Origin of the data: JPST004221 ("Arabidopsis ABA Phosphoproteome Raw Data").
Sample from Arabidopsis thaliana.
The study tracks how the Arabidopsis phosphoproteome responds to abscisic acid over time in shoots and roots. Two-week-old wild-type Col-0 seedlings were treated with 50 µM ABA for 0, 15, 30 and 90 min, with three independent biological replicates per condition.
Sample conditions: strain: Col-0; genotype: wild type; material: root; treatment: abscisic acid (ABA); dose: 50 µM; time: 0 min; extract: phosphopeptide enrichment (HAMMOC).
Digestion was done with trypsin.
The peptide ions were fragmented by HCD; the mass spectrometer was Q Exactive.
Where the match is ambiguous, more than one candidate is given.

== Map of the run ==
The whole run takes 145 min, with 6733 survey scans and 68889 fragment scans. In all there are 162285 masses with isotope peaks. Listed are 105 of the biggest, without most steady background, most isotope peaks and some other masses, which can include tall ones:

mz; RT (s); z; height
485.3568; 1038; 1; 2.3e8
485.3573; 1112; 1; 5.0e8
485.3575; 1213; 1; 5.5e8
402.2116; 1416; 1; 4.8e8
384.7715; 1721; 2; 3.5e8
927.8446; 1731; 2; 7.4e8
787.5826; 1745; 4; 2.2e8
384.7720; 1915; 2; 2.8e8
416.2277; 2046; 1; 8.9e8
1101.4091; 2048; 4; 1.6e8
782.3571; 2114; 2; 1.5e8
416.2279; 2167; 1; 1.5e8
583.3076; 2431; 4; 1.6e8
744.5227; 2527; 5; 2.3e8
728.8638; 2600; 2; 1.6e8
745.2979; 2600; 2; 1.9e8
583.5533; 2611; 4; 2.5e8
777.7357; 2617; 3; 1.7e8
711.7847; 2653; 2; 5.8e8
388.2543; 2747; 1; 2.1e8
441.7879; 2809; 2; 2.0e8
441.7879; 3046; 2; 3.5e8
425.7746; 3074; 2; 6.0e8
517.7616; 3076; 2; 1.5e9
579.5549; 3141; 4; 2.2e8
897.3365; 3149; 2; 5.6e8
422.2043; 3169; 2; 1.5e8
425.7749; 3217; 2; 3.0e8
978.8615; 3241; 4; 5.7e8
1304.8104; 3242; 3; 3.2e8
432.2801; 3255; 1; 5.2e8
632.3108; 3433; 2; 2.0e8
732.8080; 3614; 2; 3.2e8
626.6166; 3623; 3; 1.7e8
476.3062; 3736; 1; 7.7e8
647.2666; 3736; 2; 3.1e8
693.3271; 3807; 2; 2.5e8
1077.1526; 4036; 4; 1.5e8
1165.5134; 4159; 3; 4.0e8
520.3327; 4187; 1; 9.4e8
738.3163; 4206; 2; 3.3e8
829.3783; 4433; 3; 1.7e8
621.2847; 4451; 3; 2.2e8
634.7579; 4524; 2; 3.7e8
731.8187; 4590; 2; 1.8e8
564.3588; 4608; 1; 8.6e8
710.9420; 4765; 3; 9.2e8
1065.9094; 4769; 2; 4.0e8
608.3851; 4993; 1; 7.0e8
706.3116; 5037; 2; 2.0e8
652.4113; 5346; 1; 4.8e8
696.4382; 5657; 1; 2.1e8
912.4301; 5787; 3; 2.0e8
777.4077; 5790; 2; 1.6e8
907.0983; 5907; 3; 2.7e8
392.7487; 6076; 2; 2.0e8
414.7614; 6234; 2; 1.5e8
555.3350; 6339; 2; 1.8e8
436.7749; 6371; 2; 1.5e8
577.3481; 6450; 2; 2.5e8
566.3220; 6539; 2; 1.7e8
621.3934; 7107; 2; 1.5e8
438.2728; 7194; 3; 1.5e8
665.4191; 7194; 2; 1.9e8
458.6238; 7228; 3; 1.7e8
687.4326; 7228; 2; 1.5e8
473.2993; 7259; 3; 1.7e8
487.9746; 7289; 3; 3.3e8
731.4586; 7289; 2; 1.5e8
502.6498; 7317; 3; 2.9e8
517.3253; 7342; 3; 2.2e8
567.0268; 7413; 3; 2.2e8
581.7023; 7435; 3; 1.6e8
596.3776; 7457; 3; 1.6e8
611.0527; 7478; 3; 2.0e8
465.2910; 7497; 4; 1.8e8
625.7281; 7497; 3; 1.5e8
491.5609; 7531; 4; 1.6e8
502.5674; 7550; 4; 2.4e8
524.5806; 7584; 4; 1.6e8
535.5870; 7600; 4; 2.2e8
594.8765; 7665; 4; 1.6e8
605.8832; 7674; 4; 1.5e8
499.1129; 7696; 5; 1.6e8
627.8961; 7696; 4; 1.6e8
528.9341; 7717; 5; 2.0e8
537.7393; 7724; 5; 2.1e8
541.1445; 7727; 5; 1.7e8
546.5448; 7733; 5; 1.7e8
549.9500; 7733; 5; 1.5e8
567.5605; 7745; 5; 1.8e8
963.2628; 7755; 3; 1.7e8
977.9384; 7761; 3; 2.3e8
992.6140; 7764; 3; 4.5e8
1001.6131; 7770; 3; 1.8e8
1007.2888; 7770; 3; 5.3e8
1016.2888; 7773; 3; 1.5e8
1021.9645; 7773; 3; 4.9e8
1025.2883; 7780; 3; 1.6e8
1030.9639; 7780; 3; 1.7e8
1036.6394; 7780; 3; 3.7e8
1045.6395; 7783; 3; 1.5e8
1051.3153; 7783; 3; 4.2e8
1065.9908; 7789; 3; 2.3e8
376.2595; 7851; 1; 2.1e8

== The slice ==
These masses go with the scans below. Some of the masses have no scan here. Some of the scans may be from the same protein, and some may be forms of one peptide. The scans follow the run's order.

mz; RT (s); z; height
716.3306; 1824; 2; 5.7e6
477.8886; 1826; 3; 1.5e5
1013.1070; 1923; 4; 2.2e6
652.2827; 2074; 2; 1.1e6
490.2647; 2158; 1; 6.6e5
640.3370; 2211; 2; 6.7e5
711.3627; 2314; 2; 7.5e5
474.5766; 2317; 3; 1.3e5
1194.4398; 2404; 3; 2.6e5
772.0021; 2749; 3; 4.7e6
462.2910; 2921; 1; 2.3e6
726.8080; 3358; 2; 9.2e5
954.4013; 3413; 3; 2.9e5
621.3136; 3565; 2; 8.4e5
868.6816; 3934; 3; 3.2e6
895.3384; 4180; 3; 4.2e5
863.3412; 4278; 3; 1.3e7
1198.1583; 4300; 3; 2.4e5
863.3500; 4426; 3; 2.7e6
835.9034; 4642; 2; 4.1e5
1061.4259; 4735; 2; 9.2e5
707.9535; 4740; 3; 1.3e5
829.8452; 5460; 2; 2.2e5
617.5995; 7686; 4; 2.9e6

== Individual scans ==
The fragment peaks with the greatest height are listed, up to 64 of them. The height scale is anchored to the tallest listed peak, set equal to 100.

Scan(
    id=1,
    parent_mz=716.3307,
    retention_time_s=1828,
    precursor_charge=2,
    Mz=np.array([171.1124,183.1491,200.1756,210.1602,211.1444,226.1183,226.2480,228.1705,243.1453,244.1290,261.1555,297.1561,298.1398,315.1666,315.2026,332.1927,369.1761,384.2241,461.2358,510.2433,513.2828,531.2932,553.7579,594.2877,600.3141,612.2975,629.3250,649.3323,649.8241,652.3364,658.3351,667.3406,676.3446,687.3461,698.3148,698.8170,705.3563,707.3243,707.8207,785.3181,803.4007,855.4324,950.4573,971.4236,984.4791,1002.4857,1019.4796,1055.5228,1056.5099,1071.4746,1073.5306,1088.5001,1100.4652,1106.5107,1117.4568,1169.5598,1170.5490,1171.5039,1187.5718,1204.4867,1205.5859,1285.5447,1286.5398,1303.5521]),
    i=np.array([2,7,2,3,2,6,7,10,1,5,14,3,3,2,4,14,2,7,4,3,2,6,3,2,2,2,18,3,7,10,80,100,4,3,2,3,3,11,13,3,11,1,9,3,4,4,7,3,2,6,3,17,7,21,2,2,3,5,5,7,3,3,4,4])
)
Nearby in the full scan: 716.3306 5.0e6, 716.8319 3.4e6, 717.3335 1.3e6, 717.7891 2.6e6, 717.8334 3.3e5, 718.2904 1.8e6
Plausible peptides:
1) KVSS[+79.9663]FSSPAEANK - 0.99
From: U-box domain-containing protein 13 (PUB13, Q9SNC6)
Fragment matches: {"200.1756": "a2", "210.1602": "b2-H2O", "211.1444": "b2-NH3", "228.1705": "b2", "243.1453": "y2-H2O", "244.1290": "y2-NH3", "261.1555": "y2", "298.1398": "int. PAE", "315.1666": "y6++", "315.2026": "b3", "332.1927": "y3", "369.1761": "int. PAEA", "384.2241": "b4-H3PO4", "461.2358": "y4", "510.2433": "y10-H3PO4++", "531.2932": "b5-H3PO4", "553.7579": "y11-H3PO4++", "594.2877": "b12-H3PO4++", "612.2975": "y6-NH3", "629.3250": "y6", "667.3406": "prec-H3PO4++", "705.3563": "b7-H3PO4", "707.3243": "prec-H2O++", "707.8207": "prec-NH3++", "785.3181": "b7-H2O", "950.4573": "y9", "971.4236": "b9", "1002.4857": "b10-H3PO4", "1019.4796": "y10-H3PO4", "1073.5306": "b11-H3PO4", "1100.4652": "b10", "1106.5107": "y11-H3PO4", "1117.4568": "y10", "1171.5039": "b11", "1187.5718": "b12-H3PO4", "1204.4867": "y11", "1205.5859": "y12-H3PO4", "1285.5447": "b12", "1286.5398": "y12-NH3", "1303.5521": "y12"}

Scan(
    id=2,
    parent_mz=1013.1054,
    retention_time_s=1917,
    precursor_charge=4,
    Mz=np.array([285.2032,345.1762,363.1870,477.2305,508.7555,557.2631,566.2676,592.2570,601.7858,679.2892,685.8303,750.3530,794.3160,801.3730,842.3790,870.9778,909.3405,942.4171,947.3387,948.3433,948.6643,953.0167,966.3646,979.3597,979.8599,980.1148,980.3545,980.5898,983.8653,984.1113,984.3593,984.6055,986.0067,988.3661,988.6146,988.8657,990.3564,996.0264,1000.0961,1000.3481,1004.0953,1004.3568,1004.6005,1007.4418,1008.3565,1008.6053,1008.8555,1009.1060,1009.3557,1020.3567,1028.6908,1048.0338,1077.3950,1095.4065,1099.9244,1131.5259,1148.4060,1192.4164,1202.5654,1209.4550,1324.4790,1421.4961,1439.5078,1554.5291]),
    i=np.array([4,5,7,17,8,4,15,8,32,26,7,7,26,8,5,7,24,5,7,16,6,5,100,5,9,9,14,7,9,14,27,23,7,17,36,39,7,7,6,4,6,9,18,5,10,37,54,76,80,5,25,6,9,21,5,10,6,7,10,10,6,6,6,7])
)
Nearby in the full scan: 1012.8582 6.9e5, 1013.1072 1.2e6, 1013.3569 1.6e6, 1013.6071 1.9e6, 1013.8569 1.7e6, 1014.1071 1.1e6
Plausible peptides: unidentified

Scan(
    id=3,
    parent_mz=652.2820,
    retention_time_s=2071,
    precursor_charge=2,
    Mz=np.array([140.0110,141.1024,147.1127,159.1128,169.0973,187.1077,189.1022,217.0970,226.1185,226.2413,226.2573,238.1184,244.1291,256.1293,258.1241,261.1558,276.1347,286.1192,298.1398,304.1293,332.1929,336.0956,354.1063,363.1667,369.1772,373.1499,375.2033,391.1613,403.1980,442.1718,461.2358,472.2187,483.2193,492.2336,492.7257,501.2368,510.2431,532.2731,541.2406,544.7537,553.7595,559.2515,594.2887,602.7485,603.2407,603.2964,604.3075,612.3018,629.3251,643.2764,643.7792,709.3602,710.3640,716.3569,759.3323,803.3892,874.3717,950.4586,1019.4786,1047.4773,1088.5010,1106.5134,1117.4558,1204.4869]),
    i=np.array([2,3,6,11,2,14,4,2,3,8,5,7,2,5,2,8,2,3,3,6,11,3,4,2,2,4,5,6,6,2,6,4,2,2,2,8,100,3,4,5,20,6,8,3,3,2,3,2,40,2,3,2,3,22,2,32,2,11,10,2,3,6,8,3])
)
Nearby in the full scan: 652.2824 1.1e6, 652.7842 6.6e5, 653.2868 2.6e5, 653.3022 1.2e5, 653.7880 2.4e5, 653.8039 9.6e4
Against scan 1, the neutral mass is about 128.10 Da lighter. The peaks in common include scan 1's y2, y3, y4, y6, y9, y10 and y11. Moved by the same mass: scan 1's b3 to 187.1077 (b2 here).
Plausible peptides:
1) VSS[+79.9663]FSSPAEANK - 0.99
From: U-box domain-containing protein 13 (PUB13, Q9SNC6)
Fragment matches: {"147.1127": "y1", "159.1128": "a2", "169.0973": "b2-H2O", "187.1077": "b2", "244.1291": "y2-NH3", "256.1293": "b3-H3PO4", "261.1558": "y2", "298.1398": "int. PAE", "332.1929": "y3", "336.0956": "b3-H2O", "354.1063": "b3", "369.1772": "int. PAEA", "403.1980": "b4-H3PO4", "461.2358": "y4", "483.2193": "int. PAEAN", "510.2431": "y10-H3PO4++", "532.2731": "y5", "553.7595": "y11-H3PO4++", "602.7485": "y11++", "603.2964": "prec-H3PO4++", "612.3018": "y6-NH3", "629.3251": "y6", "643.2764": "prec-H2O++", "716.3569": "y7", "803.3892": "y8", "950.4586": "y9", "1019.4786": "y10-H3PO4", "1106.5134": "y11-H3PO4", "1117.4558": "y10", "1204.4869": "y11"}

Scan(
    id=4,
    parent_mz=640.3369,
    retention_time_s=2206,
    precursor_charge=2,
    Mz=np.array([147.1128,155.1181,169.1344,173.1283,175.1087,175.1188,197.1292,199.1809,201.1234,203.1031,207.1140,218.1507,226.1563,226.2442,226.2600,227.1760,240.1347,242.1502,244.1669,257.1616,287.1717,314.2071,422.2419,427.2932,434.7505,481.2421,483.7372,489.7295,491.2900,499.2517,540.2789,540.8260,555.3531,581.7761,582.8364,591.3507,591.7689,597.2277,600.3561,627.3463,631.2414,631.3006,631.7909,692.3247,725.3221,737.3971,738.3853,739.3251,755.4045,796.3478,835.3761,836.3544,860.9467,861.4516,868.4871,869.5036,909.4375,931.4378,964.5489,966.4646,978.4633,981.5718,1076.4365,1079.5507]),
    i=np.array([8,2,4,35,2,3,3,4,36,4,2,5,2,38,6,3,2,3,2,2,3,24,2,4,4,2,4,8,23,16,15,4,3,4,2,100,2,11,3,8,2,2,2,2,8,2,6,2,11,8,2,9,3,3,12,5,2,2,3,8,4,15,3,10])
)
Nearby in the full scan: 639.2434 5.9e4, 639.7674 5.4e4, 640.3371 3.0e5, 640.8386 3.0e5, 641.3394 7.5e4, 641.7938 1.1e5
Plausible peptides:
1) TVLLQKPDS[+79.9663]AK - 0.99
From: Uncharacterized protein (AXX17_At5g05610, A0A178UFW7)
Fragment matches: {"147.1128": "y1", "173.1283": "a2", "199.1809": "int. LL-CO", "201.1234": "b2", "218.1507": "y2", "226.1563": "int. KP", "227.1760": "int. LL", "242.1502": "int. LQ", "257.1616": "int. QK", "287.1717": "y3-H3PO4", "314.2071": "b3", "427.2932": "b4", "434.7505": "y8-H3PO4++", "483.7372": "y8++", "491.2900": "y9-H3PO4++", "499.2517": "y5-H3PO4", "540.2789": "y9++", "540.8260": "y10-H3PO4++", "555.3531": "b5", "591.3507": "prec-H3PO4++", "597.2277": "y5", "627.3463": "y6-H3PO4", "725.3221": "y6", "755.4045": "y7-H3PO4", "835.3761": "y7-H2O", "836.3544": "y7-NH3", "868.4871": "y8-H3PO4", "964.5489": "b9-H3PO4", "966.4646": "y8", "981.5718": "y9-H3PO4", "1079.5507": "y9"}

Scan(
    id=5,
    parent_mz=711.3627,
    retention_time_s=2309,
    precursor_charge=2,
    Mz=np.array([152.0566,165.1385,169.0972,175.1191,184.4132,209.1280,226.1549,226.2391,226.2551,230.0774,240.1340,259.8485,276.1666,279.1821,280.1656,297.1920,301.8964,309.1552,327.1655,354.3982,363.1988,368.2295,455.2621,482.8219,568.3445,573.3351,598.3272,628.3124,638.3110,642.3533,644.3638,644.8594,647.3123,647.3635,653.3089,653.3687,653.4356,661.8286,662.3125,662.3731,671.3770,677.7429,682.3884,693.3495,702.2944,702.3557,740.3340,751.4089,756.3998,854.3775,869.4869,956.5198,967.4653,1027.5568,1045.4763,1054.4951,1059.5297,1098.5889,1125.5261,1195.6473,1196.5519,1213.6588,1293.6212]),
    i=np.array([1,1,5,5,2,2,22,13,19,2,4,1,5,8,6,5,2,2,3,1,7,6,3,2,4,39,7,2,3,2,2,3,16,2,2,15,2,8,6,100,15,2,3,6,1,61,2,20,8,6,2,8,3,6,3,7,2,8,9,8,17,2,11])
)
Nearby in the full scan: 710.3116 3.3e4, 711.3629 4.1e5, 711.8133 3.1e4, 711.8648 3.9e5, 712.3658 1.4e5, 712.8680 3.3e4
Plausible peptides:
1) KPAASINS[+79.9663]PLSTR - 0.99
From: Uncharacterized protein (AXX17_At5g05610, A0A178UFW7)
Fragment matches: {"169.0972": "int. PA", "175.1191": "y1", "209.1280": "b2-NH3", "226.1549": "b2", "240.1340": "int. PAA", "276.1666": "y2", "279.1821": "b3-H2O", "280.1656": "b3-NH3", "297.1920": "b3", "327.1655": "int. PAAS", "363.1988": "y3", "368.2295": "b4", "455.2621": "b5", "568.3445": "b6", "573.3351": "y5", "598.3272": "y12-H3PO4++", "638.3110": "y12-H2O++", "642.3533": "y6-H3PO4", "647.3123": "y12++", "662.3731": "prec-H3PO4++", "682.3884": "b7", "702.3557": "prec-H2O++", "740.3340": "y6", "751.4089": "b8-H3PO4", "756.3998": "y7-H3PO4", "854.3775": "y7", "869.4869": "y8-H3PO4", "956.5198": "y9-H3PO4", "967.4653": "y8", "1027.5568": "y10-H3PO4", "1054.4951": "y9", "1059.5297": "b10", "1098.5889": "y11-H3PO4", "1125.5261": "y10", "1195.6473": "y12-H3PO4", "1293.6212": "y12"}

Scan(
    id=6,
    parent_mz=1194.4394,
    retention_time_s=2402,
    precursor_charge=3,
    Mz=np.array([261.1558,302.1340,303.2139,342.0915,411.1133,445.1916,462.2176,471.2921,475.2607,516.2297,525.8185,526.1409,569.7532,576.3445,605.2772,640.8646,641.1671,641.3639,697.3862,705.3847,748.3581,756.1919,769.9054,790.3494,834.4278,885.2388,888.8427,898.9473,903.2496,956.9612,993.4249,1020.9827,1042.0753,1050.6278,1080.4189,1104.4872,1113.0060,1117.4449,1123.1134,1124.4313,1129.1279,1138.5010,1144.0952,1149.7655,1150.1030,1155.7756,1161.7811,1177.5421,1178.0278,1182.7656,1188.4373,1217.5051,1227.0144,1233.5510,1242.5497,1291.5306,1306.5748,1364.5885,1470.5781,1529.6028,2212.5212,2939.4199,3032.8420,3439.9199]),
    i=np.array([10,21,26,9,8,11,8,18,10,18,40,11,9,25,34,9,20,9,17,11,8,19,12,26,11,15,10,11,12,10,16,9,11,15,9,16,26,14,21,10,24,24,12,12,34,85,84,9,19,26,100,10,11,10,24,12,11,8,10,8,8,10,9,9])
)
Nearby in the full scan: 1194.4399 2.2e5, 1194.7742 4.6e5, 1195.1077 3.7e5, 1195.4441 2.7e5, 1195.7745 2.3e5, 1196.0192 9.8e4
Plausible peptides:
1) ENES[+79.9663]FEEEEEKETDS[+79.9663]ENEVSSSEGSEGDKR - 0.50
2) ENESFEEEEEKET[+79.9663]DS[+79.9663]ENEVSSSEGSEGDKR - 0.05
3) anything else - 0.45
The fragments leave the site open.
From: BAG family molecular chaperone regulator 8, chloroplastic (BAG1, Q9LIB3), if the peptide is right
Fragment matches for the first candidate: {"303.2139": "y2", "475.2607": "y4", "516.2297": "int. EEEK", "569.7532": "y11++", "748.3581": "y7", "888.8427": "y16++", "1138.5010": "y11", "1161.7811": "prec-H3PO4+++", "1188.4373": "prec-H2O+++"}

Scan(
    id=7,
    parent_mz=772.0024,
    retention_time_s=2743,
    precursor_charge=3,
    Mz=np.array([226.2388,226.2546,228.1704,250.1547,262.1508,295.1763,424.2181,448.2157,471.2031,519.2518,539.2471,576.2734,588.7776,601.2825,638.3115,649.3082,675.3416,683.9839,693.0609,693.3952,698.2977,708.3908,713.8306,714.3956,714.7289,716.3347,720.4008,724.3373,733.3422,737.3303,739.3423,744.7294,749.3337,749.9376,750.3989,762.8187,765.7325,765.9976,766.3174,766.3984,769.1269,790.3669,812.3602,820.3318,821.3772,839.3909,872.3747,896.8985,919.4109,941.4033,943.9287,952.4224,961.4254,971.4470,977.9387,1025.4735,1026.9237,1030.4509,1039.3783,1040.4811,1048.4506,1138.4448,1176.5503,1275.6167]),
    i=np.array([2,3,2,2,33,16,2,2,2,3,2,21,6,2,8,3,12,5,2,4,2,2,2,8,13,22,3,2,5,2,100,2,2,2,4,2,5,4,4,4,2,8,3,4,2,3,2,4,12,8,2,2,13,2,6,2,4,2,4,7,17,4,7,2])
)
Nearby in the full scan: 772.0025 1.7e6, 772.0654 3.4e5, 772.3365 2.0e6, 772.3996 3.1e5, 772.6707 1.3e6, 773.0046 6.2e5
Plausible peptides:
1) S[+79.9663]PKEDC[+57.0215]LEVKEEDVGAADSR - 0.99
From: Uncharacterized protein F9D24.20 (ECAP, Q9M2K5)
Fragment matches: {"228.1704": "int. VK", "262.1508": "y2", "295.1763": "b3-H3PO4", "424.2181": "b4-H3PO4", "448.2157": "y4", "471.2031": "b8-H3PO4++", "519.2518": "y5", "539.2471": "b5-H3PO4", "576.2734": "y6", "588.7776": "y11++", "638.3115": "y12++", "649.3082": "b11-H3PO4++", "675.3416": "y7", "683.9839": "y18+++", "698.2977": "b11++", "713.8306": "b12-H3PO4++", "716.3347": "y19+++", "739.3423": "prec-H3PO4+++", "762.8187": "b12++", "765.9976": "prec-H2O+++", "790.3669": "y8", "812.3602": "b7-H3PO4", "820.3318": "b13++", "839.3909": "y15++", "896.8985": "y16++", "919.4109": "y9", "941.4033": "b8-H3PO4", "952.4224": "y17-H2O++", "961.4254": "y17++", "977.9387": "b18-H3PO4++", "1025.4735": "y18++", "1026.9237": "b18++", "1030.4509": "y10-H2O", "1039.3783": "b8", "1048.4506": "y10", "1138.4448": "b9", "1176.5503": "y11", "1275.6167": "y12"}

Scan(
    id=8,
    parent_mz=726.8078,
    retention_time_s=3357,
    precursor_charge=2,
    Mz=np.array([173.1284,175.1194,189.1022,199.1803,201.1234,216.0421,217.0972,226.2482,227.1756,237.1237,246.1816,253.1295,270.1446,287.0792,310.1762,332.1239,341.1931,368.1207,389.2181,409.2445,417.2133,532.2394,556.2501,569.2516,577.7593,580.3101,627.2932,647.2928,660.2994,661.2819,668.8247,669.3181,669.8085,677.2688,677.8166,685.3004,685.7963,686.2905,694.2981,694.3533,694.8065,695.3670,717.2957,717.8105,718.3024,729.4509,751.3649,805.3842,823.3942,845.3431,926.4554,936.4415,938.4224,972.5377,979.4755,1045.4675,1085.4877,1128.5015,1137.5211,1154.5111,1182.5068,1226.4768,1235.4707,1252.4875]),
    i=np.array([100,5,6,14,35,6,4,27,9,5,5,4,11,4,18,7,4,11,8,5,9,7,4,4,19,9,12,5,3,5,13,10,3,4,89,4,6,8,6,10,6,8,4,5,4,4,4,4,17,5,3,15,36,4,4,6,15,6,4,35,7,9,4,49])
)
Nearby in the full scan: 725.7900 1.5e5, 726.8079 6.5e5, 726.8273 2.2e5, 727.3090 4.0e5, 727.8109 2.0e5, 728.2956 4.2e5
Plausible peptides:
1) TVS[+79.9663]FDENGNVYK - 0.99
From: BAG family molecular chaperone regulator 8, chloroplastic (BAG1, Q9LIB3)
Fragment matches: {"173.1284": "a2", "201.1234": "b2", "270.1446": "b3-H3PO4", "310.1762": "y2", "368.1207": "b3", "409.2445": "y3", "417.2133": "b4-H3PO4", "532.2394": "b5-H3PO4", "577.7593": "y10-H3PO4++", "580.3101": "y5", "627.2932": "y11-H3PO4++", "661.2819": "b6-H3PO4", "677.8166": "prec-H3PO4++", "694.3533": "y6", "805.3842": "y7-H2O", "823.3942": "y7", "938.4224": "y8", "1045.4675": "b10-H3PO4", "1085.4877": "y9", "1154.5111": "y10-H3PO4", "1235.4707": "y10-NH3", "1252.4875": "y10"}

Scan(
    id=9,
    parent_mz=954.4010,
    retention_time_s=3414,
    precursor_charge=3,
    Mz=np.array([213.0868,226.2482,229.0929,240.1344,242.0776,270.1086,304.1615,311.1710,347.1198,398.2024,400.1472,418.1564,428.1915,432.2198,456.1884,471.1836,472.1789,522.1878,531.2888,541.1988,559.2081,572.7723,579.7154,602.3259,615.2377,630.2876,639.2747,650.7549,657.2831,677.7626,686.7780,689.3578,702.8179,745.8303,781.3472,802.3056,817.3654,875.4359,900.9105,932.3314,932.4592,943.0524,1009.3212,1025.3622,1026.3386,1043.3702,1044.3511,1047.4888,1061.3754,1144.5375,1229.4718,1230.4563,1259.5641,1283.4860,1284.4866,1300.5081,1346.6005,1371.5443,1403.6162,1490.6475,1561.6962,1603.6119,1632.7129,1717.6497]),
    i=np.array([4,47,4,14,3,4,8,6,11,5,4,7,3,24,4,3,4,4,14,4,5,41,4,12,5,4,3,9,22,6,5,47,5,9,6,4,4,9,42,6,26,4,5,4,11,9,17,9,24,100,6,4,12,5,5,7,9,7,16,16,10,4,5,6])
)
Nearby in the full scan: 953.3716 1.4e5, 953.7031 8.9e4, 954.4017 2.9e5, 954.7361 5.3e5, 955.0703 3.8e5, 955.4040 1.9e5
Plausible peptides:
1) ENNNSN[+0.9840]GNSEPAAASGSDPDGWSAVQER - 0.75
2) ENNNSNGN[+0.9840]SEPAAASGSDPDGWSAVQER - 0.20
The fragments leave the site open.
From: Uncharacterized protein (AXX17_At5g05610, A0A178UFW7)
Fragment matches for the first candidate: {"213.0868": "int. DP", "229.0929": "int. NN", "240.1344": "int. PAA", "270.1086": "int. PDG", "304.1615": "y2", "311.1710": "int. PAAA", "347.1198": "int. SGSD", "398.2024": "int. PAAAS", "432.2198": "y3", "456.1884": "int. PDGW", "472.1789": "b4", "531.2888": "y4", "541.1988": "b5-H2O", "559.2081": "b5", "572.7723": "y10++", "602.3259": "y5", "630.2876": "y11++", "689.3578": "y6", "745.8303": "y14++", "781.3472": "y15++", "875.4359": "y7", "900.9105": "y18++", "932.3314": "b9", "932.4592": "y8", "1043.3702": "b10-H2O", "1044.3511": "b10-NH3", "1047.4888": "y9", "1061.3754": "b10", "1144.5375": "y10", "1229.4718": "b12", "1259.5641": "y11", "1283.4860": "b13-NH3", "1284.4866": "b13-NH3 13C", "1300.5081": "b13", "1346.6005": "y12", "1371.5443": "b14", "1403.6162": "y13", "1490.6475": "y14", "1561.6962": "y15", "1632.7129": "y16", "1717.6497": "b18"}

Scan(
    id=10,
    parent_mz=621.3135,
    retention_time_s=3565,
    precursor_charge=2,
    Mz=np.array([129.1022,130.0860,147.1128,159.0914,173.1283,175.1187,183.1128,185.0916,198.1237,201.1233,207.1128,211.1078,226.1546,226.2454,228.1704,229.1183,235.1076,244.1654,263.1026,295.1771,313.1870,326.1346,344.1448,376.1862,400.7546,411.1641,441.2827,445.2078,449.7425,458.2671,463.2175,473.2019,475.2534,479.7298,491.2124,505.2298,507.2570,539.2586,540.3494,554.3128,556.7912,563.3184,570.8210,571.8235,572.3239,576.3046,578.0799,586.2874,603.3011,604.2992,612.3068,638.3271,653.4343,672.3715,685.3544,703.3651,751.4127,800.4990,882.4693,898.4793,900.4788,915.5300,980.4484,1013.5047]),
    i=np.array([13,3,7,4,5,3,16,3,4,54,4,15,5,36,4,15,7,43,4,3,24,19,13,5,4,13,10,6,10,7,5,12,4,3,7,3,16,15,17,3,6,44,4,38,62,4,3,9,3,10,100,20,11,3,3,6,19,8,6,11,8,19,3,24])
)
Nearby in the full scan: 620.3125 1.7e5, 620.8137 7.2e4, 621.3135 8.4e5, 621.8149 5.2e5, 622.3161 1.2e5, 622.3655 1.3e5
Plausible peptides:
1) EVDFLVKS[+79.9663]PK - 0.99
From: Uncharacterized protein F9D24.20 (ECAP, Q9M2K5)
Fragment matches: {"129.1022": "y1-H2O", "130.0860": "y1-NH3", "147.1128": "y1", "201.1233": "a2", "211.1078": "b2-H2O", "226.1546": "y2-H2O", "228.1704": "int. VK", "229.1183": "b2", "235.1076": "int. DF-CO", "244.1654": "y2", "263.1026": "int. DF", "313.1870": "y3-H3PO4", "326.1346": "b3-H2O", "344.1448": "b3", "376.1862": "int. DFL", "400.7546": "y7-H3PO4++", "411.1641": "y3", "441.2827": "y4-H3PO4", "449.7425": "y7++", "458.2671": "y8-H3PO4++", "463.2175": "a4", "473.2019": "b4-H2O", "475.2534": "int. VDFL", "491.2124": "b4", "507.2570": "y8++", "539.2586": "y4", "540.3494": "y5-H3PO4", "556.7912": "y9++", "572.3239": "prec-H3PO4++", "576.3046": "a5", "586.2874": "b5-H2O", "604.2992": "b5", "612.3068": "prec-H2O++", "638.3271": "y5", "653.4343": "y6-H3PO4", "685.3544": "b6-H2O", "703.3651": "b6", "751.4127": "y6", "800.4990": "y7-H3PO4", "898.4793": "y7", "900.4788": "b8-H3PO4", "915.5300": "y8-H3PO4", "980.4484": "b8-H2O", "1013.5047": "y8"}

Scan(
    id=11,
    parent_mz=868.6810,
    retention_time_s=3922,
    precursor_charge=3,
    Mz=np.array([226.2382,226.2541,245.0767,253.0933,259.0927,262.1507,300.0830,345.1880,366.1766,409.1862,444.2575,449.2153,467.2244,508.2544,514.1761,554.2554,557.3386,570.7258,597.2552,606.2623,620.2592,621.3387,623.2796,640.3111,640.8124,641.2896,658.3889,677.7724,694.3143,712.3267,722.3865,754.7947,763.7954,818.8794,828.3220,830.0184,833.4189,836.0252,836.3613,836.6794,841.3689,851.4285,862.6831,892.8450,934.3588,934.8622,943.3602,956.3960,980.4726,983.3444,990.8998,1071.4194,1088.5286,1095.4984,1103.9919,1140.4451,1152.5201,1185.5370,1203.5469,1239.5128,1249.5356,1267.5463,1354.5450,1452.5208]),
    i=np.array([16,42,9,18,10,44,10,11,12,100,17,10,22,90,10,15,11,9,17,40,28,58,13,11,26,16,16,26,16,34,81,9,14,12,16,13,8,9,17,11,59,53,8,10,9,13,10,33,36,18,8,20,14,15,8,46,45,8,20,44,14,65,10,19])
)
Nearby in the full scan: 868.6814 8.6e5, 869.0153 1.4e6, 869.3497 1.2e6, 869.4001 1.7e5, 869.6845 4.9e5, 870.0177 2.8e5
Plausible peptides:
1) HDLTSSAEDDS[+79.9663]VDGDEETLVM[+15.9949]SR - 0.99
From: BAG family molecular chaperone regulator 8, chloroplastic (BAG1, Q9LIB3)
Fragment matches: {"245.0767": "int. ED", "253.0933": "b2", "259.0927": "int. EE", "262.1507": "y2", "345.1880": "y3-CH4SO", "366.1766": "b3", "409.1862": "y3", "444.2575": "y4-CH4SO", "449.2153": "b4-H2O", "467.2244": "b4", "508.2544": "y4", "554.2554": "b5", "557.3386": "y5-CH4SO", "570.7258": "b11-H3PO4++", "620.2592": "b12-H3PO4++", "621.3387": "y5", "623.2796": "b6-H2O", "641.2896": "b6", "658.3889": "y6-CH4SO", "677.7724": "b13-H3PO4++", "694.3143": "b7-H2O", "712.3267": "b7", "722.3865": "y6", "763.7954": "b15-H3PO4++", "828.3220": "b16-H3PO4++", "833.4189": "y7-H2O", "836.0252": "prec-H3PO4+++", "836.3613": "prec-H3PO4+++ 13C", "841.3689": "b8", "851.4285": "y7", "862.6831": "prec-H2O+++", "892.8450": "b17-H3PO4++", "943.3602": "b18-H3PO4++", "956.3960": "b9", "980.4726": "y8", "983.3444": "b18-H2O++", "1071.4194": "b10", "1088.5286": "y10-CH4SO", "1095.4984": "y9", "1140.4451": "b11-H3PO4", "1152.5201": "y10", "1203.5469": "y11-CH4SO", "1239.5128": "b12-H3PO4", "1249.5356": "y11-H2O", "1267.5463": "y11", "1354.5450": "b13-H3PO4", "1452.5208": "b13"}

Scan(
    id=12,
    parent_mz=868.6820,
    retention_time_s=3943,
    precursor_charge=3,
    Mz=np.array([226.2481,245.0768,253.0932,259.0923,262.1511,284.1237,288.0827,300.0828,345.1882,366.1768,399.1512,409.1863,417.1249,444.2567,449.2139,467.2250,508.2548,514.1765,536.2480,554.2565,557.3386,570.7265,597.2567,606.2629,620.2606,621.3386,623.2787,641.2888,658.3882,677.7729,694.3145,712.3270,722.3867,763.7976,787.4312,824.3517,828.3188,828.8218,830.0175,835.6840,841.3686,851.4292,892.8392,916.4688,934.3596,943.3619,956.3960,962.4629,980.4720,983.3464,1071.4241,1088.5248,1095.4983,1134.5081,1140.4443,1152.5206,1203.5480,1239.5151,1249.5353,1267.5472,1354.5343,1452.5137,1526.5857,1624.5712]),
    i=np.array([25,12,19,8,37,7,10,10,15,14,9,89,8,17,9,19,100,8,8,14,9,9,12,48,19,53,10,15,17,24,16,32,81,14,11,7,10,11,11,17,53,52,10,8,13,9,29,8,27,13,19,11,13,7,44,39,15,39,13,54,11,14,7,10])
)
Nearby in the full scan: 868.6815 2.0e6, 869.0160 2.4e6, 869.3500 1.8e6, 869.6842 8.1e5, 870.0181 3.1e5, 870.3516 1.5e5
The same precursor as scan 11 and at about the same time. The peaks in common include scan 11's y4, y5, y6, y7, y8, y9, y10 and y11.
Plausible peptides:
1) HDLTSSAEDDS[+79.9663]VDGDEETLVM[+15.9949]SR - 0.99
From: BAG family molecular chaperone regulator 8, chloroplastic (BAG1, Q9LIB3)
Fragment matches: {"245.0768": "int. ED", "253.0932": "b2", "259.0923": "int. EE", "262.1511": "y2", "288.0827": "int. DGD", "345.1882": "y3-CH4SO", "366.1768": "b3", "409.1863": "y3", "417.1249": "int. DGDE", "444.2567": "y4-CH4SO", "449.2139": "b4-H2O", "467.2250": "b4", "508.2548": "y4", "536.2480": "b5-H2O", "554.2565": "b5", "557.3386": "y5-CH4SO", "570.7265": "b11-H3PO4++", "620.2606": "b12-H3PO4++", "621.3386": "y5", "623.2787": "b6-H2O", "641.2888": "b6", "658.3882": "y6-CH4SO", "677.7729": "b13-H3PO4++", "694.3145": "b7-H2O", "712.3270": "b7", "722.3867": "y6", "763.7976": "b15-H3PO4++", "787.4312": "y7-CH4SO", "828.3188": "b16-H3PO4++", "828.8218": "b16-H3PO4++ 13C", "841.3686": "b8", "851.4292": "y7", "892.8392": "b17-H3PO4++", "916.4688": "y8-CH4SO", "943.3619": "b18-H3PO4++", "956.3960": "b9", "962.4629": "y8-H2O", "980.4720": "y8", "983.3464": "b18-H2O++", "1071.4241": "b10", "1088.5248": "y10-CH4SO", "1095.4983": "y9", "1134.5081": "y10-H2O", "1140.4443": "b11-H3PO4", "1152.5206": "y10", "1203.5480": "y11-CH4SO", "1239.5151": "b12-H3PO4", "1249.5353": "y11-H2O", "1267.5472": "y11", "1354.5343": "b13-H3PO4", "1452.5137": "b13", "1526.5857": "b15-H3PO4", "1624.5712": "b15"}

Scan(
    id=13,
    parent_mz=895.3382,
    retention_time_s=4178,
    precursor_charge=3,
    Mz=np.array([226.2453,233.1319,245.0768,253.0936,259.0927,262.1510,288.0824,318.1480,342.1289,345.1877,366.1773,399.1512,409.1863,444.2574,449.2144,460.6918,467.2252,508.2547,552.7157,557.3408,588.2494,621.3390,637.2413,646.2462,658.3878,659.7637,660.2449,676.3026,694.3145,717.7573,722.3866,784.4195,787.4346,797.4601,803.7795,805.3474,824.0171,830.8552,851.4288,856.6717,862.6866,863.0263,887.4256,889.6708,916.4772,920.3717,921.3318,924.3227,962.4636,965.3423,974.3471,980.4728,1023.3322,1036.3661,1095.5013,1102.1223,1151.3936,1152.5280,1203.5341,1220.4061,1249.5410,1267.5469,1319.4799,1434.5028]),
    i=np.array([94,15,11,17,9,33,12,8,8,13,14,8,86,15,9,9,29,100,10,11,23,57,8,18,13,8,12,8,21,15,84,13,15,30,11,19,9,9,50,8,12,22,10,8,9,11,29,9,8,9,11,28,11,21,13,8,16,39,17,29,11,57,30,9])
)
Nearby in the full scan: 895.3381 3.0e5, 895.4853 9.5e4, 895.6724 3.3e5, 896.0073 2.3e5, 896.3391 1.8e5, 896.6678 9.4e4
Compared with scan 12, this peptide measures about 79.97 Da heavier. Shared peaks include scan 12's y4, y5, y6, y7, y8, y9, y10 and y11. Moved by the same mass: that scan's b8 to 921.3318, b9 to 1036.3661, b10 to 1151.3936.
Plausible peptides:
1) HDLTS[+79.9663]SAEDDS[+79.9663]VDGDEETLVM[+15.9949]SR - 0.55
2) HDLTSS[+79.9663]AEDDS[+79.9663]VDGDEETLVM[+15.9949]SR - 0.40
The fragments leave the site open.
From: BAG family molecular chaperone regulator 8, chloroplastic (BAG1, Q9LIB3)
Fragment matches for the first candidate: {"245.0768": "int. ED", "253.0936": "b2", "259.0927": "int. EE", "262.1510": "y2", "288.0824": "int. DGD", "345.1877": "y3-CH4SO", "366.1773": "b3", "409.1863": "y3", "444.2574": "y4-CH4SO", "449.2144": "b4-H2O", "467.2252": "b4", "508.2547": "y4", "557.3408": "y5-CH4SO", "621.3390": "y5", "658.3878": "y6-CH4SO", "660.2449": "b12-H3PO4++", "694.3145": "b7-H3PO4", "717.7573": "b13-H3PO4++", "722.3866": "y6", "787.4346": "y7-CH4SO", "803.7795": "b15-H3PO4++", "851.4288": "y7", "916.4772": "y8-CH4SO", "921.3318": "b8", "962.4636": "y8-H2O", "980.4728": "y8", "1023.3322": "b18-H2O++", "1036.3661": "b9", "1095.5013": "y9", "1151.3936": "b10", "1152.5280": "y10", "1220.4061": "b11-H3PO4", "1249.5410": "y11-H2O", "1267.5469": "y11", "1319.4799": "b12-H3PO4", "1434.5028": "b13-H3PO4"}

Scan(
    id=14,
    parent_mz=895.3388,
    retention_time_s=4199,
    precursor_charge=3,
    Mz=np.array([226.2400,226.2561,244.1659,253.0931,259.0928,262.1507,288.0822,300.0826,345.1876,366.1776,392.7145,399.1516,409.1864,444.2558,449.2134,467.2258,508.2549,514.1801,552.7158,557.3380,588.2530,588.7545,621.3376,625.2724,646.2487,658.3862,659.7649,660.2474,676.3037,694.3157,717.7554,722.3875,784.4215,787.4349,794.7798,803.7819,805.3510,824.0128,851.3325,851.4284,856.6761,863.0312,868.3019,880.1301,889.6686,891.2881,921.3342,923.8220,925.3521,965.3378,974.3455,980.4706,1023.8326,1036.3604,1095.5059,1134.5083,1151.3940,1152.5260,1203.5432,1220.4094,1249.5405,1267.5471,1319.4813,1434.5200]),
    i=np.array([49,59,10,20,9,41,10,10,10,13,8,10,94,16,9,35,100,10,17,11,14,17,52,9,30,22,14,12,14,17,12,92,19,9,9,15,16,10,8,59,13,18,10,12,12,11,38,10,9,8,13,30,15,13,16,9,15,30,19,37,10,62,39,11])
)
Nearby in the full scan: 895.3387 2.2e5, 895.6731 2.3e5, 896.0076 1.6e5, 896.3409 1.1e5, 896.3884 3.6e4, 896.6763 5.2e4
Relative to scan 12, this peptide measures about 79.97 Da heavier. Recurring here: that scan's y4, y5, y6, y7, y8, y9, y10 and y11. Shifted by that mass: that scan's b8 to 921.3342, b9 to 1036.3604, b10 to 1151.3940.
Plausible peptides:
1) HDLTS[+79.9663]SAEDDS[+79.9663]VDGDEETLVM[+15.9949]SR - 0.55
2) HDLTSS[+79.9663]AEDDS[+79.9663]VDGDEETLVM[+15.9949]SR - 0.40
The fragments leave the site open.
From: BAG family molecular chaperone regulator 8, chloroplastic (BAG1, Q9LIB3)
Fragment matches for the first candidate: {"253.0931": "b2", "259.0928": "int. EE", "262.1507": "y2", "288.0822": "int. DGD", "345.1876": "y3-CH4SO", "366.1776": "b3", "409.1864": "y3", "444.2558": "y4-CH4SO", "449.2134": "b4-H2O", "467.2258": "b4", "508.2549": "y4", "557.3380": "y5-CH4SO", "621.3376": "y5", "625.2724": "y11-H2O++", "658.3862": "y6-CH4SO", "660.2474": "b12-H3PO4++", "694.3157": "b7-H3PO4", "717.7554": "b13-H3PO4++", "722.3875": "y6", "787.4349": "y7-CH4SO", "803.7819": "b15-H3PO4++", "851.4284": "y7", "868.3019": "b16-H3PO4++", "889.6686": "prec-NH3+++", "921.3342": "b8", "980.4706": "y8", "1036.3604": "b9", "1095.5059": "y9", "1134.5083": "y10-H2O", "1151.3940": "b10", "1152.5260": "y10", "1203.5432": "y11-CH4SO", "1220.4094": "b11-H3PO4", "1249.5405": "y11-H2O", "1267.5471": "y11", "1319.4813": "b12-H3PO4"}

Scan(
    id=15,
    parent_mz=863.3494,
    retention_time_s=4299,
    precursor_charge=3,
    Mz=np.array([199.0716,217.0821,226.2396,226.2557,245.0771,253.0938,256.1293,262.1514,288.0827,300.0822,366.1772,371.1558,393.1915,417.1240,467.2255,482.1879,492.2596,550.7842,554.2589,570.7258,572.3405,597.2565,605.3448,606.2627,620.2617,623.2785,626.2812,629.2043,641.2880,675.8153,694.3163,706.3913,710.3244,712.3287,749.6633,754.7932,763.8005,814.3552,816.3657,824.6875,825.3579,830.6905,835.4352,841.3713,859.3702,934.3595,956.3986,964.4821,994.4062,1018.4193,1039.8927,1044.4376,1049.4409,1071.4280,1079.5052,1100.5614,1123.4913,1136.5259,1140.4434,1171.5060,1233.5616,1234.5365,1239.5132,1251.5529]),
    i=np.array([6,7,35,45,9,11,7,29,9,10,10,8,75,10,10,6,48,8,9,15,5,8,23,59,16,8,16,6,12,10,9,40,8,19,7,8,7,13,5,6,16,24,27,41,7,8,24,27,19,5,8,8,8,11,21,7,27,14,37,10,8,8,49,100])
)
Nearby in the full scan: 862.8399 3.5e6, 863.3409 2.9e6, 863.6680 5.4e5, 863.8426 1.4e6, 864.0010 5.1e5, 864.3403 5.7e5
Against scan 11, the neutral mass is about 15.99 Da lighter. Recurring here: scan 11's b4, b5, b6, b7, b8, b9, b10 and y2. Moved by the same mass: scan 11's y3 to 393.1915, y4 to 492.2596, y5 to 605.3448, y6 to 706.3913, y7 to 835.4352.
Plausible peptides:
1) HDLTSSAEDDS[+79.9663]VDGDEETLVMSR - 0.99
From: BAG family molecular chaperone regulator 8, chloroplastic (BAG1, Q9LIB3)
Fragment matches: {"217.0821": "int. ED-CO", "245.0771": "int. ED", "253.0938": "b2", "262.1514": "y2", "288.0827": "int. DGD", "366.1772": "b3", "393.1915": "y3", "417.1240": "int. DGDE", "467.2255": "b4", "492.2596": "y4", "554.2589": "b5", "570.7258": "b11-H3PO4++", "605.3448": "y5", "620.2617": "b12-H3PO4++", "623.2785": "b6-H2O", "626.2812": "y11++", "641.2880": "b6", "675.8153": "y12++", "694.3163": "b7-H2O", "706.3913": "y6", "710.3244": "y13-H3PO4++", "712.3287": "b7", "763.8005": "b15-H3PO4++", "825.3579": "y15-H3PO4++", "830.6905": "prec-H3PO4+++", "835.4352": "y7", "841.3713": "b8", "956.3986": "b9", "964.4821": "y8", "1039.8927": "b19-H2O++", "1049.4409": "b20-H3PO4++", "1071.4280": "b10", "1079.5052": "y9", "1136.5259": "y10", "1140.4434": "b11-H3PO4", "1234.5365": "y11-NH3", "1239.5132": "b12-H3PO4", "1251.5529": "y11"}

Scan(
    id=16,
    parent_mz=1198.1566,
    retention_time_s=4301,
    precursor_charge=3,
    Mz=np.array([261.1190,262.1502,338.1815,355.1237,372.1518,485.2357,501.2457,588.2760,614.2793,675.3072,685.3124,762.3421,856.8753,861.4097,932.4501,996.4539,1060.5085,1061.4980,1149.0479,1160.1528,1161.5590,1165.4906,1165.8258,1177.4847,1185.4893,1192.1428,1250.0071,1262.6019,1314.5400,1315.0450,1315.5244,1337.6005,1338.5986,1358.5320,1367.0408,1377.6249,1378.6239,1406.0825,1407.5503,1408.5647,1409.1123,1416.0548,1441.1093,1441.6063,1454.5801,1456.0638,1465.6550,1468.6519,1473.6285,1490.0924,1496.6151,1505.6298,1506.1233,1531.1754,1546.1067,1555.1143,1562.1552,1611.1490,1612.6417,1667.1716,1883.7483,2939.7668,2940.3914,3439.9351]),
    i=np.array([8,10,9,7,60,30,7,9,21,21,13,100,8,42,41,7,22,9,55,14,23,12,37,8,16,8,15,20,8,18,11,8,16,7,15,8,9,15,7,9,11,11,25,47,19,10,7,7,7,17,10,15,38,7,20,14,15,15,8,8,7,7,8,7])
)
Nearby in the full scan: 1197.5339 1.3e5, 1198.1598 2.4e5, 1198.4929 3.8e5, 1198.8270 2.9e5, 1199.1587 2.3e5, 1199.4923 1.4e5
Plausible peptides:
1) DQQLEAS[+79.9663]LEESRNEEDDM[+15.9949]DTTQAVSSSYYR - 0.99
From: Uncharacterized protein F9D24.20 (ECAP, Q9M2K5)
Fragment matches: {"338.1815": "y2", "355.1237": "b3-NH3", "372.1518": "b3", "485.2357": "b4", "501.2457": "y3", "588.2760": "y4", "614.2793": "b5", "675.3072": "y5", "685.3124": "b6", "762.3421": "y6", "861.4097": "y7", "932.4501": "y8", "996.4539": "b9-H3PO4", "1060.5085": "y9", "1161.5590": "y10", "1165.4906": "prec-H3PO4+++", "1165.8258": "prec-H3PO4+++ 13C", "1185.4893": "y20++", "1192.1428": "prec-H2O+++", "1250.0071": "y21++", "1262.6019": "y11", "1314.5400": "y22++", "1315.0450": "y22++ 13C", "1377.6249": "y12", "1378.6239": "y12 13C", "1407.5503": "b24-NH3++", "1416.0548": "b24++", "1441.1093": "y25-H3PO4++", "1441.6063": "y25-H3PO4++ 13C", "1454.5801": "y24++", "1490.0924": "y25++", "1505.6298": "y26-H3PO4++", "1506.1233": "y26-H3PO4++ 13C", "1546.1067": "y26-NH3++", "1562.1552": "y27-H3PO4++", "1611.1490": "y27++", "1883.7483": "y16"}

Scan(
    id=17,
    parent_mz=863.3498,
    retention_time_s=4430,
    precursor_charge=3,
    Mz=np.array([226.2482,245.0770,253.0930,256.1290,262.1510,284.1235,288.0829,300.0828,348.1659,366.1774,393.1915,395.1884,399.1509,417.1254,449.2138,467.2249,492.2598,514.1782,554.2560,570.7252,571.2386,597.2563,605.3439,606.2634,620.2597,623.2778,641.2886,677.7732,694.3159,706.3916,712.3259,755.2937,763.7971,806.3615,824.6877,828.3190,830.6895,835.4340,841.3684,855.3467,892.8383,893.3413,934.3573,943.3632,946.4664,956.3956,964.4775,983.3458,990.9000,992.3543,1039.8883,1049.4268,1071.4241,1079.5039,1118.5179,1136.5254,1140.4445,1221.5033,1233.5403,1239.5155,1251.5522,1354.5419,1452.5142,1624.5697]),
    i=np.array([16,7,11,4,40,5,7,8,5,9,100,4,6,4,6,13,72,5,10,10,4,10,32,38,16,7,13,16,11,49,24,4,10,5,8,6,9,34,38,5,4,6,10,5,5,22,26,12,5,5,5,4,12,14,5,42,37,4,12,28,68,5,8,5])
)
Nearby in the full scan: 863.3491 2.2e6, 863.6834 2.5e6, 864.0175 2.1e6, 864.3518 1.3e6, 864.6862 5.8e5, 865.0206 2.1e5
The same precursor as scan 15, but 2 min later. Recurring here: that scan's y4, y5, y6, y7, y8, y9, y10 and y11.
Plausible peptides:
1) HDLTSSAEDDS[+79.9663]VDGDEETLVMSR - 0.99
From: BAG family molecular chaperone regulator 8, chloroplastic (BAG1, Q9LIB3)
Fragment matches: {"245.0770": "int. ED", "253.0930": "b2", "262.1510": "y2", "288.0829": "int. DGD", "348.1659": "b3-H2O", "366.1774": "b3", "393.1915": "y3", "417.1254": "int. DGDE", "449.2138": "b4-H2O", "467.2249": "b4", "492.2598": "y4", "554.2560": "b5", "570.7252": "b11-H3PO4++", "605.3439": "y5", "620.2597": "b12-H3PO4++", "623.2778": "b6-H2O", "641.2886": "b6", "677.7732": "b13-H3PO4++", "694.3159": "b7-H2O", "706.3916": "y6", "712.3259": "b7", "763.7971": "b15-H3PO4++", "828.3190": "b16-H3PO4++", "830.6895": "prec-H3PO4+++", "835.4340": "y7", "841.3684": "b8", "892.8383": "b17-H3PO4++", "893.3413": "b17-H3PO4++ 13C", "943.3632": "b18-H3PO4++", "946.4664": "y8-H2O", "956.3956": "b9", "964.4775": "y8", "983.3458": "b18-H2O++", "992.3543": "b18++", "1039.8883": "b19-H2O++", "1071.4241": "b10", "1079.5039": "y9", "1118.5179": "y10-H2O", "1136.5254": "y10", "1140.4445": "b11-H3PO4", "1233.5403": "y11-H2O", "1239.5155": "b12-H3PO4", "1251.5522": "y11", "1354.5419": "b13-H3PO4", "1452.5142": "b13", "1624.5697": "b15"}

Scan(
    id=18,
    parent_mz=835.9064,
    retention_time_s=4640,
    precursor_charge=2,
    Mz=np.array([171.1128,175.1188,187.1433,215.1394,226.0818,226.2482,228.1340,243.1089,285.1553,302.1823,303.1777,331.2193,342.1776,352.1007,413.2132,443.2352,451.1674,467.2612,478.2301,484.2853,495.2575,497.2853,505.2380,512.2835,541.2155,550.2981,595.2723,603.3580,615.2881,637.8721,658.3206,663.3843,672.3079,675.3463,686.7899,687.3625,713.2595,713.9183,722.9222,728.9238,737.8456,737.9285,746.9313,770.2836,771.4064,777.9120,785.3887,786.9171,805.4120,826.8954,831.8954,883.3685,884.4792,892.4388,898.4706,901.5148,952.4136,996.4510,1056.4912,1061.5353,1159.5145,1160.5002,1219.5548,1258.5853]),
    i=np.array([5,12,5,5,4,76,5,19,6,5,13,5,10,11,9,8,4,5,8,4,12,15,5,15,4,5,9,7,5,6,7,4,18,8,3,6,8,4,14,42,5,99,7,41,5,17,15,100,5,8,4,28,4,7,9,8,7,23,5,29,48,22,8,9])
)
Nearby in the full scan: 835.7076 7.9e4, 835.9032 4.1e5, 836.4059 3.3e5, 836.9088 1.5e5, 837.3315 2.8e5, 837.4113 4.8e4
Plausible peptides:
1) GINQVYIIGGDGT[+79.9663]QR - 0.90
From: ATP-dependent 6-phosphofructokinase 7 (PFK7, Q9C5J7) (or a close relative)
Fragment matches: {"171.1128": "b2", "175.1188": "y1", "228.1340": "int. IN", "243.1089": "int. NQ", "285.1553": "b3", "303.1777": "y2", "342.1776": "int. NQV", "413.2132": "b4", "443.2352": "y4-H3PO4", "484.2853": "a5", "495.2575": "b5-NH3", "505.2380": "int. NQVY", "512.2835": "b5", "541.2155": "y4", "615.2881": "y6-H3PO4", "658.3206": "b6-NH3", "672.3079": "y7-H3PO4", "675.3463": "b6", "713.2595": "y6", "770.2836": "y7", "771.4064": "b7-NH3", "785.3887": "y8-H3PO4", "786.9171": "prec-H3PO4++", "826.8954": "prec-H2O++", "883.3685": "y8", "898.4706": "y9-H3PO4", "901.5148": "b8", "996.4510": "y9", "1061.5353": "y10-H3PO4", "1159.5145": "y10", "1258.5853": "y11"}

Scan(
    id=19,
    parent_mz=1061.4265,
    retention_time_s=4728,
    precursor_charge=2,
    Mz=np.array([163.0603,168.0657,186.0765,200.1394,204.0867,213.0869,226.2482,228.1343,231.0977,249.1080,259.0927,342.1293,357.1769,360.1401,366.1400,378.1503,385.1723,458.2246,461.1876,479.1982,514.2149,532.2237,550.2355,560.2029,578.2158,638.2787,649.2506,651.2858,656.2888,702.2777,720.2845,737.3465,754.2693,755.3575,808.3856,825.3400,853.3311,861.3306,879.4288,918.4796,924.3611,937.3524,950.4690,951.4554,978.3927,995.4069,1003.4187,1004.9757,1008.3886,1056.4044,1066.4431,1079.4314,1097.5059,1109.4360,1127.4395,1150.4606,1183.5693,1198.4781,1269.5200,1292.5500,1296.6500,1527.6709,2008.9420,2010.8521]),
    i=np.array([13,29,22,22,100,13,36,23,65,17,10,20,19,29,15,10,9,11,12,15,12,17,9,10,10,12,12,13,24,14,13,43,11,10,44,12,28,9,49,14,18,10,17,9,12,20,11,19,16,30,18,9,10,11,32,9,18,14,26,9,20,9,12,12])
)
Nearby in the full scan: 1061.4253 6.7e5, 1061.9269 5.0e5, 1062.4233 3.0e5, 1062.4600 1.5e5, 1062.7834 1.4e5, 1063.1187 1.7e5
Plausible peptides:
1) NIETS[+79.9663]EVAAAM[+15.9949]EETATEET - 0.98
From: Uncharacterized protein F9D24.20 (ECAP, Q9M2K5)
Fragment matches: {"200.1394": "a2", "228.1343": "b2", "231.0977": "y2-H2O", "249.1080": "y2", "259.0927": "int. EE", "357.1769": "b3", "360.1401": "y3-H2O", "378.1503": "y3", "458.2246": "b4", "461.1876": "y4-H2O", "479.1982": "y4", "532.2237": "y5-H2O", "550.2355": "y5", "651.2858": "y6", "656.2888": "b6-H3PO4", "754.2693": "b6", "755.3575": "b7-H3PO4", "825.3400": "a7", "853.3311": "b7", "995.4069": "b9", "1056.4044": "y9", "1066.4431": "b10", "1109.4360": "y10-H2O", "1127.4395": "y10", "1198.4781": "y11", "1269.5200": "y12"}

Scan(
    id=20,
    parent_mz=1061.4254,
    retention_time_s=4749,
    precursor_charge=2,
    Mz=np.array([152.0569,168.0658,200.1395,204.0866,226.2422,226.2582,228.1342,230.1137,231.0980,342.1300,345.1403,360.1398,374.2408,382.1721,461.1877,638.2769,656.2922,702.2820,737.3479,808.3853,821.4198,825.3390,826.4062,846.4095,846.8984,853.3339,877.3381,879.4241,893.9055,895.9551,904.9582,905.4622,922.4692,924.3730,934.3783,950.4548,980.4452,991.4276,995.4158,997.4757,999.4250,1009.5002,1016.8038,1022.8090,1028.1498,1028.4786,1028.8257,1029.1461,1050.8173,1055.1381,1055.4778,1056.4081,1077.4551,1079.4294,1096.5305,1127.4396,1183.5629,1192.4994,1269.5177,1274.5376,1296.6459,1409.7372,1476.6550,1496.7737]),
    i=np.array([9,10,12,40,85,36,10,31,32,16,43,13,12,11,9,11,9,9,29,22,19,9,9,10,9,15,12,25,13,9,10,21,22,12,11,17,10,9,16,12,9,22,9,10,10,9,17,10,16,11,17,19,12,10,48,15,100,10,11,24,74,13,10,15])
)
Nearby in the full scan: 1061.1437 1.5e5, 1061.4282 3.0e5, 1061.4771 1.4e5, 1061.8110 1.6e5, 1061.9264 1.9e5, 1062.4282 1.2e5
The same precursor as scan 19 and at about the same time. The peaks in common include that scan's b2, b7, b9, y9, y10 and y12.
Plausible peptides:
1) NIETS[+79.9663]EVAAAM[+15.9949]EETATEET - 0.65
2) NIET[+79.9663]SEVAAAM[+15.9949]EETATEET - 0.20
The fragments leave the site open.
From: Uncharacterized protein F9D24.20 (ECAP, Q9M2K5)
Fragment matches for the first candidate: {"200.1395": "a2", "228.1342": "b2", "231.0980": "y2-H2O", "360.1398": "y3-H2O", "461.1877": "y4-H2O", "656.2922": "b6-H3PO4", "825.3390": "a7", "826.4062": "b8-H3PO4", "853.3339": "b7", "924.3730": "b8", "995.4158": "b9", "1056.4081": "y9", "1127.4396": "y10", "1269.5177": "y12"}

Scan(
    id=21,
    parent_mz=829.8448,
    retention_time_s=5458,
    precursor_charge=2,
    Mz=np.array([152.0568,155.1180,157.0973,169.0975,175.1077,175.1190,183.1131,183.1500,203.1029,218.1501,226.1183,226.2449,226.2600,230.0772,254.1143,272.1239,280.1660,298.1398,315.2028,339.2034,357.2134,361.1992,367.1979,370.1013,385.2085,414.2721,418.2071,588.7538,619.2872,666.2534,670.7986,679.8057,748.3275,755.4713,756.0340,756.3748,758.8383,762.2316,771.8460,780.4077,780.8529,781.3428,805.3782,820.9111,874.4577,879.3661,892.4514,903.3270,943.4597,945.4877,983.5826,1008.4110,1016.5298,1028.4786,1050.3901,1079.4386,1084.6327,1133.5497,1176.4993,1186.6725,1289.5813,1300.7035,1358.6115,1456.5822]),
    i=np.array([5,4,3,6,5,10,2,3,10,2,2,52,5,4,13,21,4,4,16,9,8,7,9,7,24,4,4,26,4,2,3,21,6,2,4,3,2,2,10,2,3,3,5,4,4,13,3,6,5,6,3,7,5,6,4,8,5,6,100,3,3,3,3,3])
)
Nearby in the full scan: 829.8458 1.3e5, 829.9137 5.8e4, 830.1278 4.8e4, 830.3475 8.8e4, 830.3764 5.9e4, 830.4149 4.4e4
Plausible peptides:
1) TTS[+79.9663]LPAEMEEEWR - 0.99
From: Ninja-family protein AFP2 (AFP2, Q9LMX5)
Fragment matches: {"169.0975": "int. PA", "175.1077": "a2", "175.1190": "y1", "203.1029": "b2", "272.1239": "b3-H3PO4", "298.1398": "int. PAE", "361.1992": "y2", "370.1013": "b3", "385.2085": "b4-H3PO4", "588.7538": "y9++", "619.2872": "y4", "679.8057": "y11-H3PO4++", "748.3275": "y5", "780.8529": "prec-H3PO4++", "879.3661": "y6", "1008.4110": "y7", "1079.4386": "y8", "1176.4993": "y9", "1289.5813": "y10", "1358.6115": "y11-H3PO4", "1456.5822": "y11"}

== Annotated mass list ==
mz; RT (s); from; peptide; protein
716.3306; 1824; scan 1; KVSS[+79.9663]FSSPAEANK; PUB13
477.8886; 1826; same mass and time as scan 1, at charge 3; KVSS[+79.9663]FSSPAEANK; PUB13
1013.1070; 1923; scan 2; unassigned; -
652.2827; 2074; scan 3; VSS[+79.9663]FSSPAEANK; PUB13
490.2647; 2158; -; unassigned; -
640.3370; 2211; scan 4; TVLLQKPDS[+79.9663]AK; Uncharacterized protein (A0A178UFW7)
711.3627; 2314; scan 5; KPAASINS[+79.9663]PLSTR; Uncharacterized protein (A0A178UFW7)
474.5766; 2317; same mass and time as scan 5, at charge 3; KPAASINS[+79.9663]PLSTR; Uncharacterized protein (A0A178UFW7)
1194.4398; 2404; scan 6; ENES[+79.9663]FEEEEEKETDS[+79.9663]ENEVSSSEGSEGDKR (only a guess); BAG1, if the peptide is right
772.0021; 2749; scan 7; S[+79.9663]PKEDC[+57.0215]LEVKEEDVGAADSR; ECAP
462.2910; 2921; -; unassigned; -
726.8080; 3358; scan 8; TVS[+79.9663]FDENGNVYK; BAG1
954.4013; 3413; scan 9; ENNNSN[+0.9840]GNSEPAAASGSDPDGWSAVQER (site uncertain); Uncharacterized protein (A0A178UFW7)
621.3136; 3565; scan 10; EVDFLVKS[+79.9663]PK; ECAP
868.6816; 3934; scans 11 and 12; HDLTSSAEDDS[+79.9663]VDGDEETLVM[+15.9949]SR; BAG1
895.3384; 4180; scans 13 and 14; HDLTS[+79.9663]SAEDDS[+79.9663]VDGDEETLVM[+15.9949]SR (site uncertain); BAG1
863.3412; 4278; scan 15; HDLTSSAEDDS[+79.9663]VDGDEETLVMSR; BAG1
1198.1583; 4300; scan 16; DQQLEAS[+79.9663]LEESRNEEDDM[+15.9949]DTTQAVSSSYYR; ECAP
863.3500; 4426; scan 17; HDLTSSAEDDS[+79.9663]VDGDEETLVMSR; BAG1
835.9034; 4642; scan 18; GINQVYIIGGDGT[+79.9663]QR; PFK7 (or a close relative)
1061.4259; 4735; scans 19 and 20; NIETS[+79.9663]EVAAAM[+15.9949]EETATEET; ECAP
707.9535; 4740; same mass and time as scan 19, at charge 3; NIETS[+79.9663]EVAAAM[+15.9949]EETATEET; ECAP
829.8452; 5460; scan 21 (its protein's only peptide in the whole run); TTS[+79.9663]LPAEMEEEWR; AFP2 (rests on one peptide)
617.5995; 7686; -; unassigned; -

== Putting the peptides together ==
- Scans 1 and 3: 2 peptides of U-box domain-containing protein 13 (PUB13, Q9SNC6). These scans cover residues 341-353 of its 660 residues.
- Scans 4, 5 and 9: 3 peptides of Uncharacterized protein (AXX17_At5g05610, A0A178UFW7). These scans cover residues 522-532, 542-554 and 586-613 of its 663 residues.
- Scans 7, 10, 16, 19 and 20: 4 peptides of Uncharacterized protein F9D24.20 (ECAP, Q9M2K5). These scans cover residues 68-97, 329-355 and 766-784 of its 784 residues.
- Scans 8, 11, 12, 13, 14, 15 and 17: 2 peptides of BAG family molecular chaperone regulator 8, chloroplastic (BAG1, Q9LIB3). These scans cover residues 322-344 and 442-453 of its 551 residues. Scan 6 may belong here too.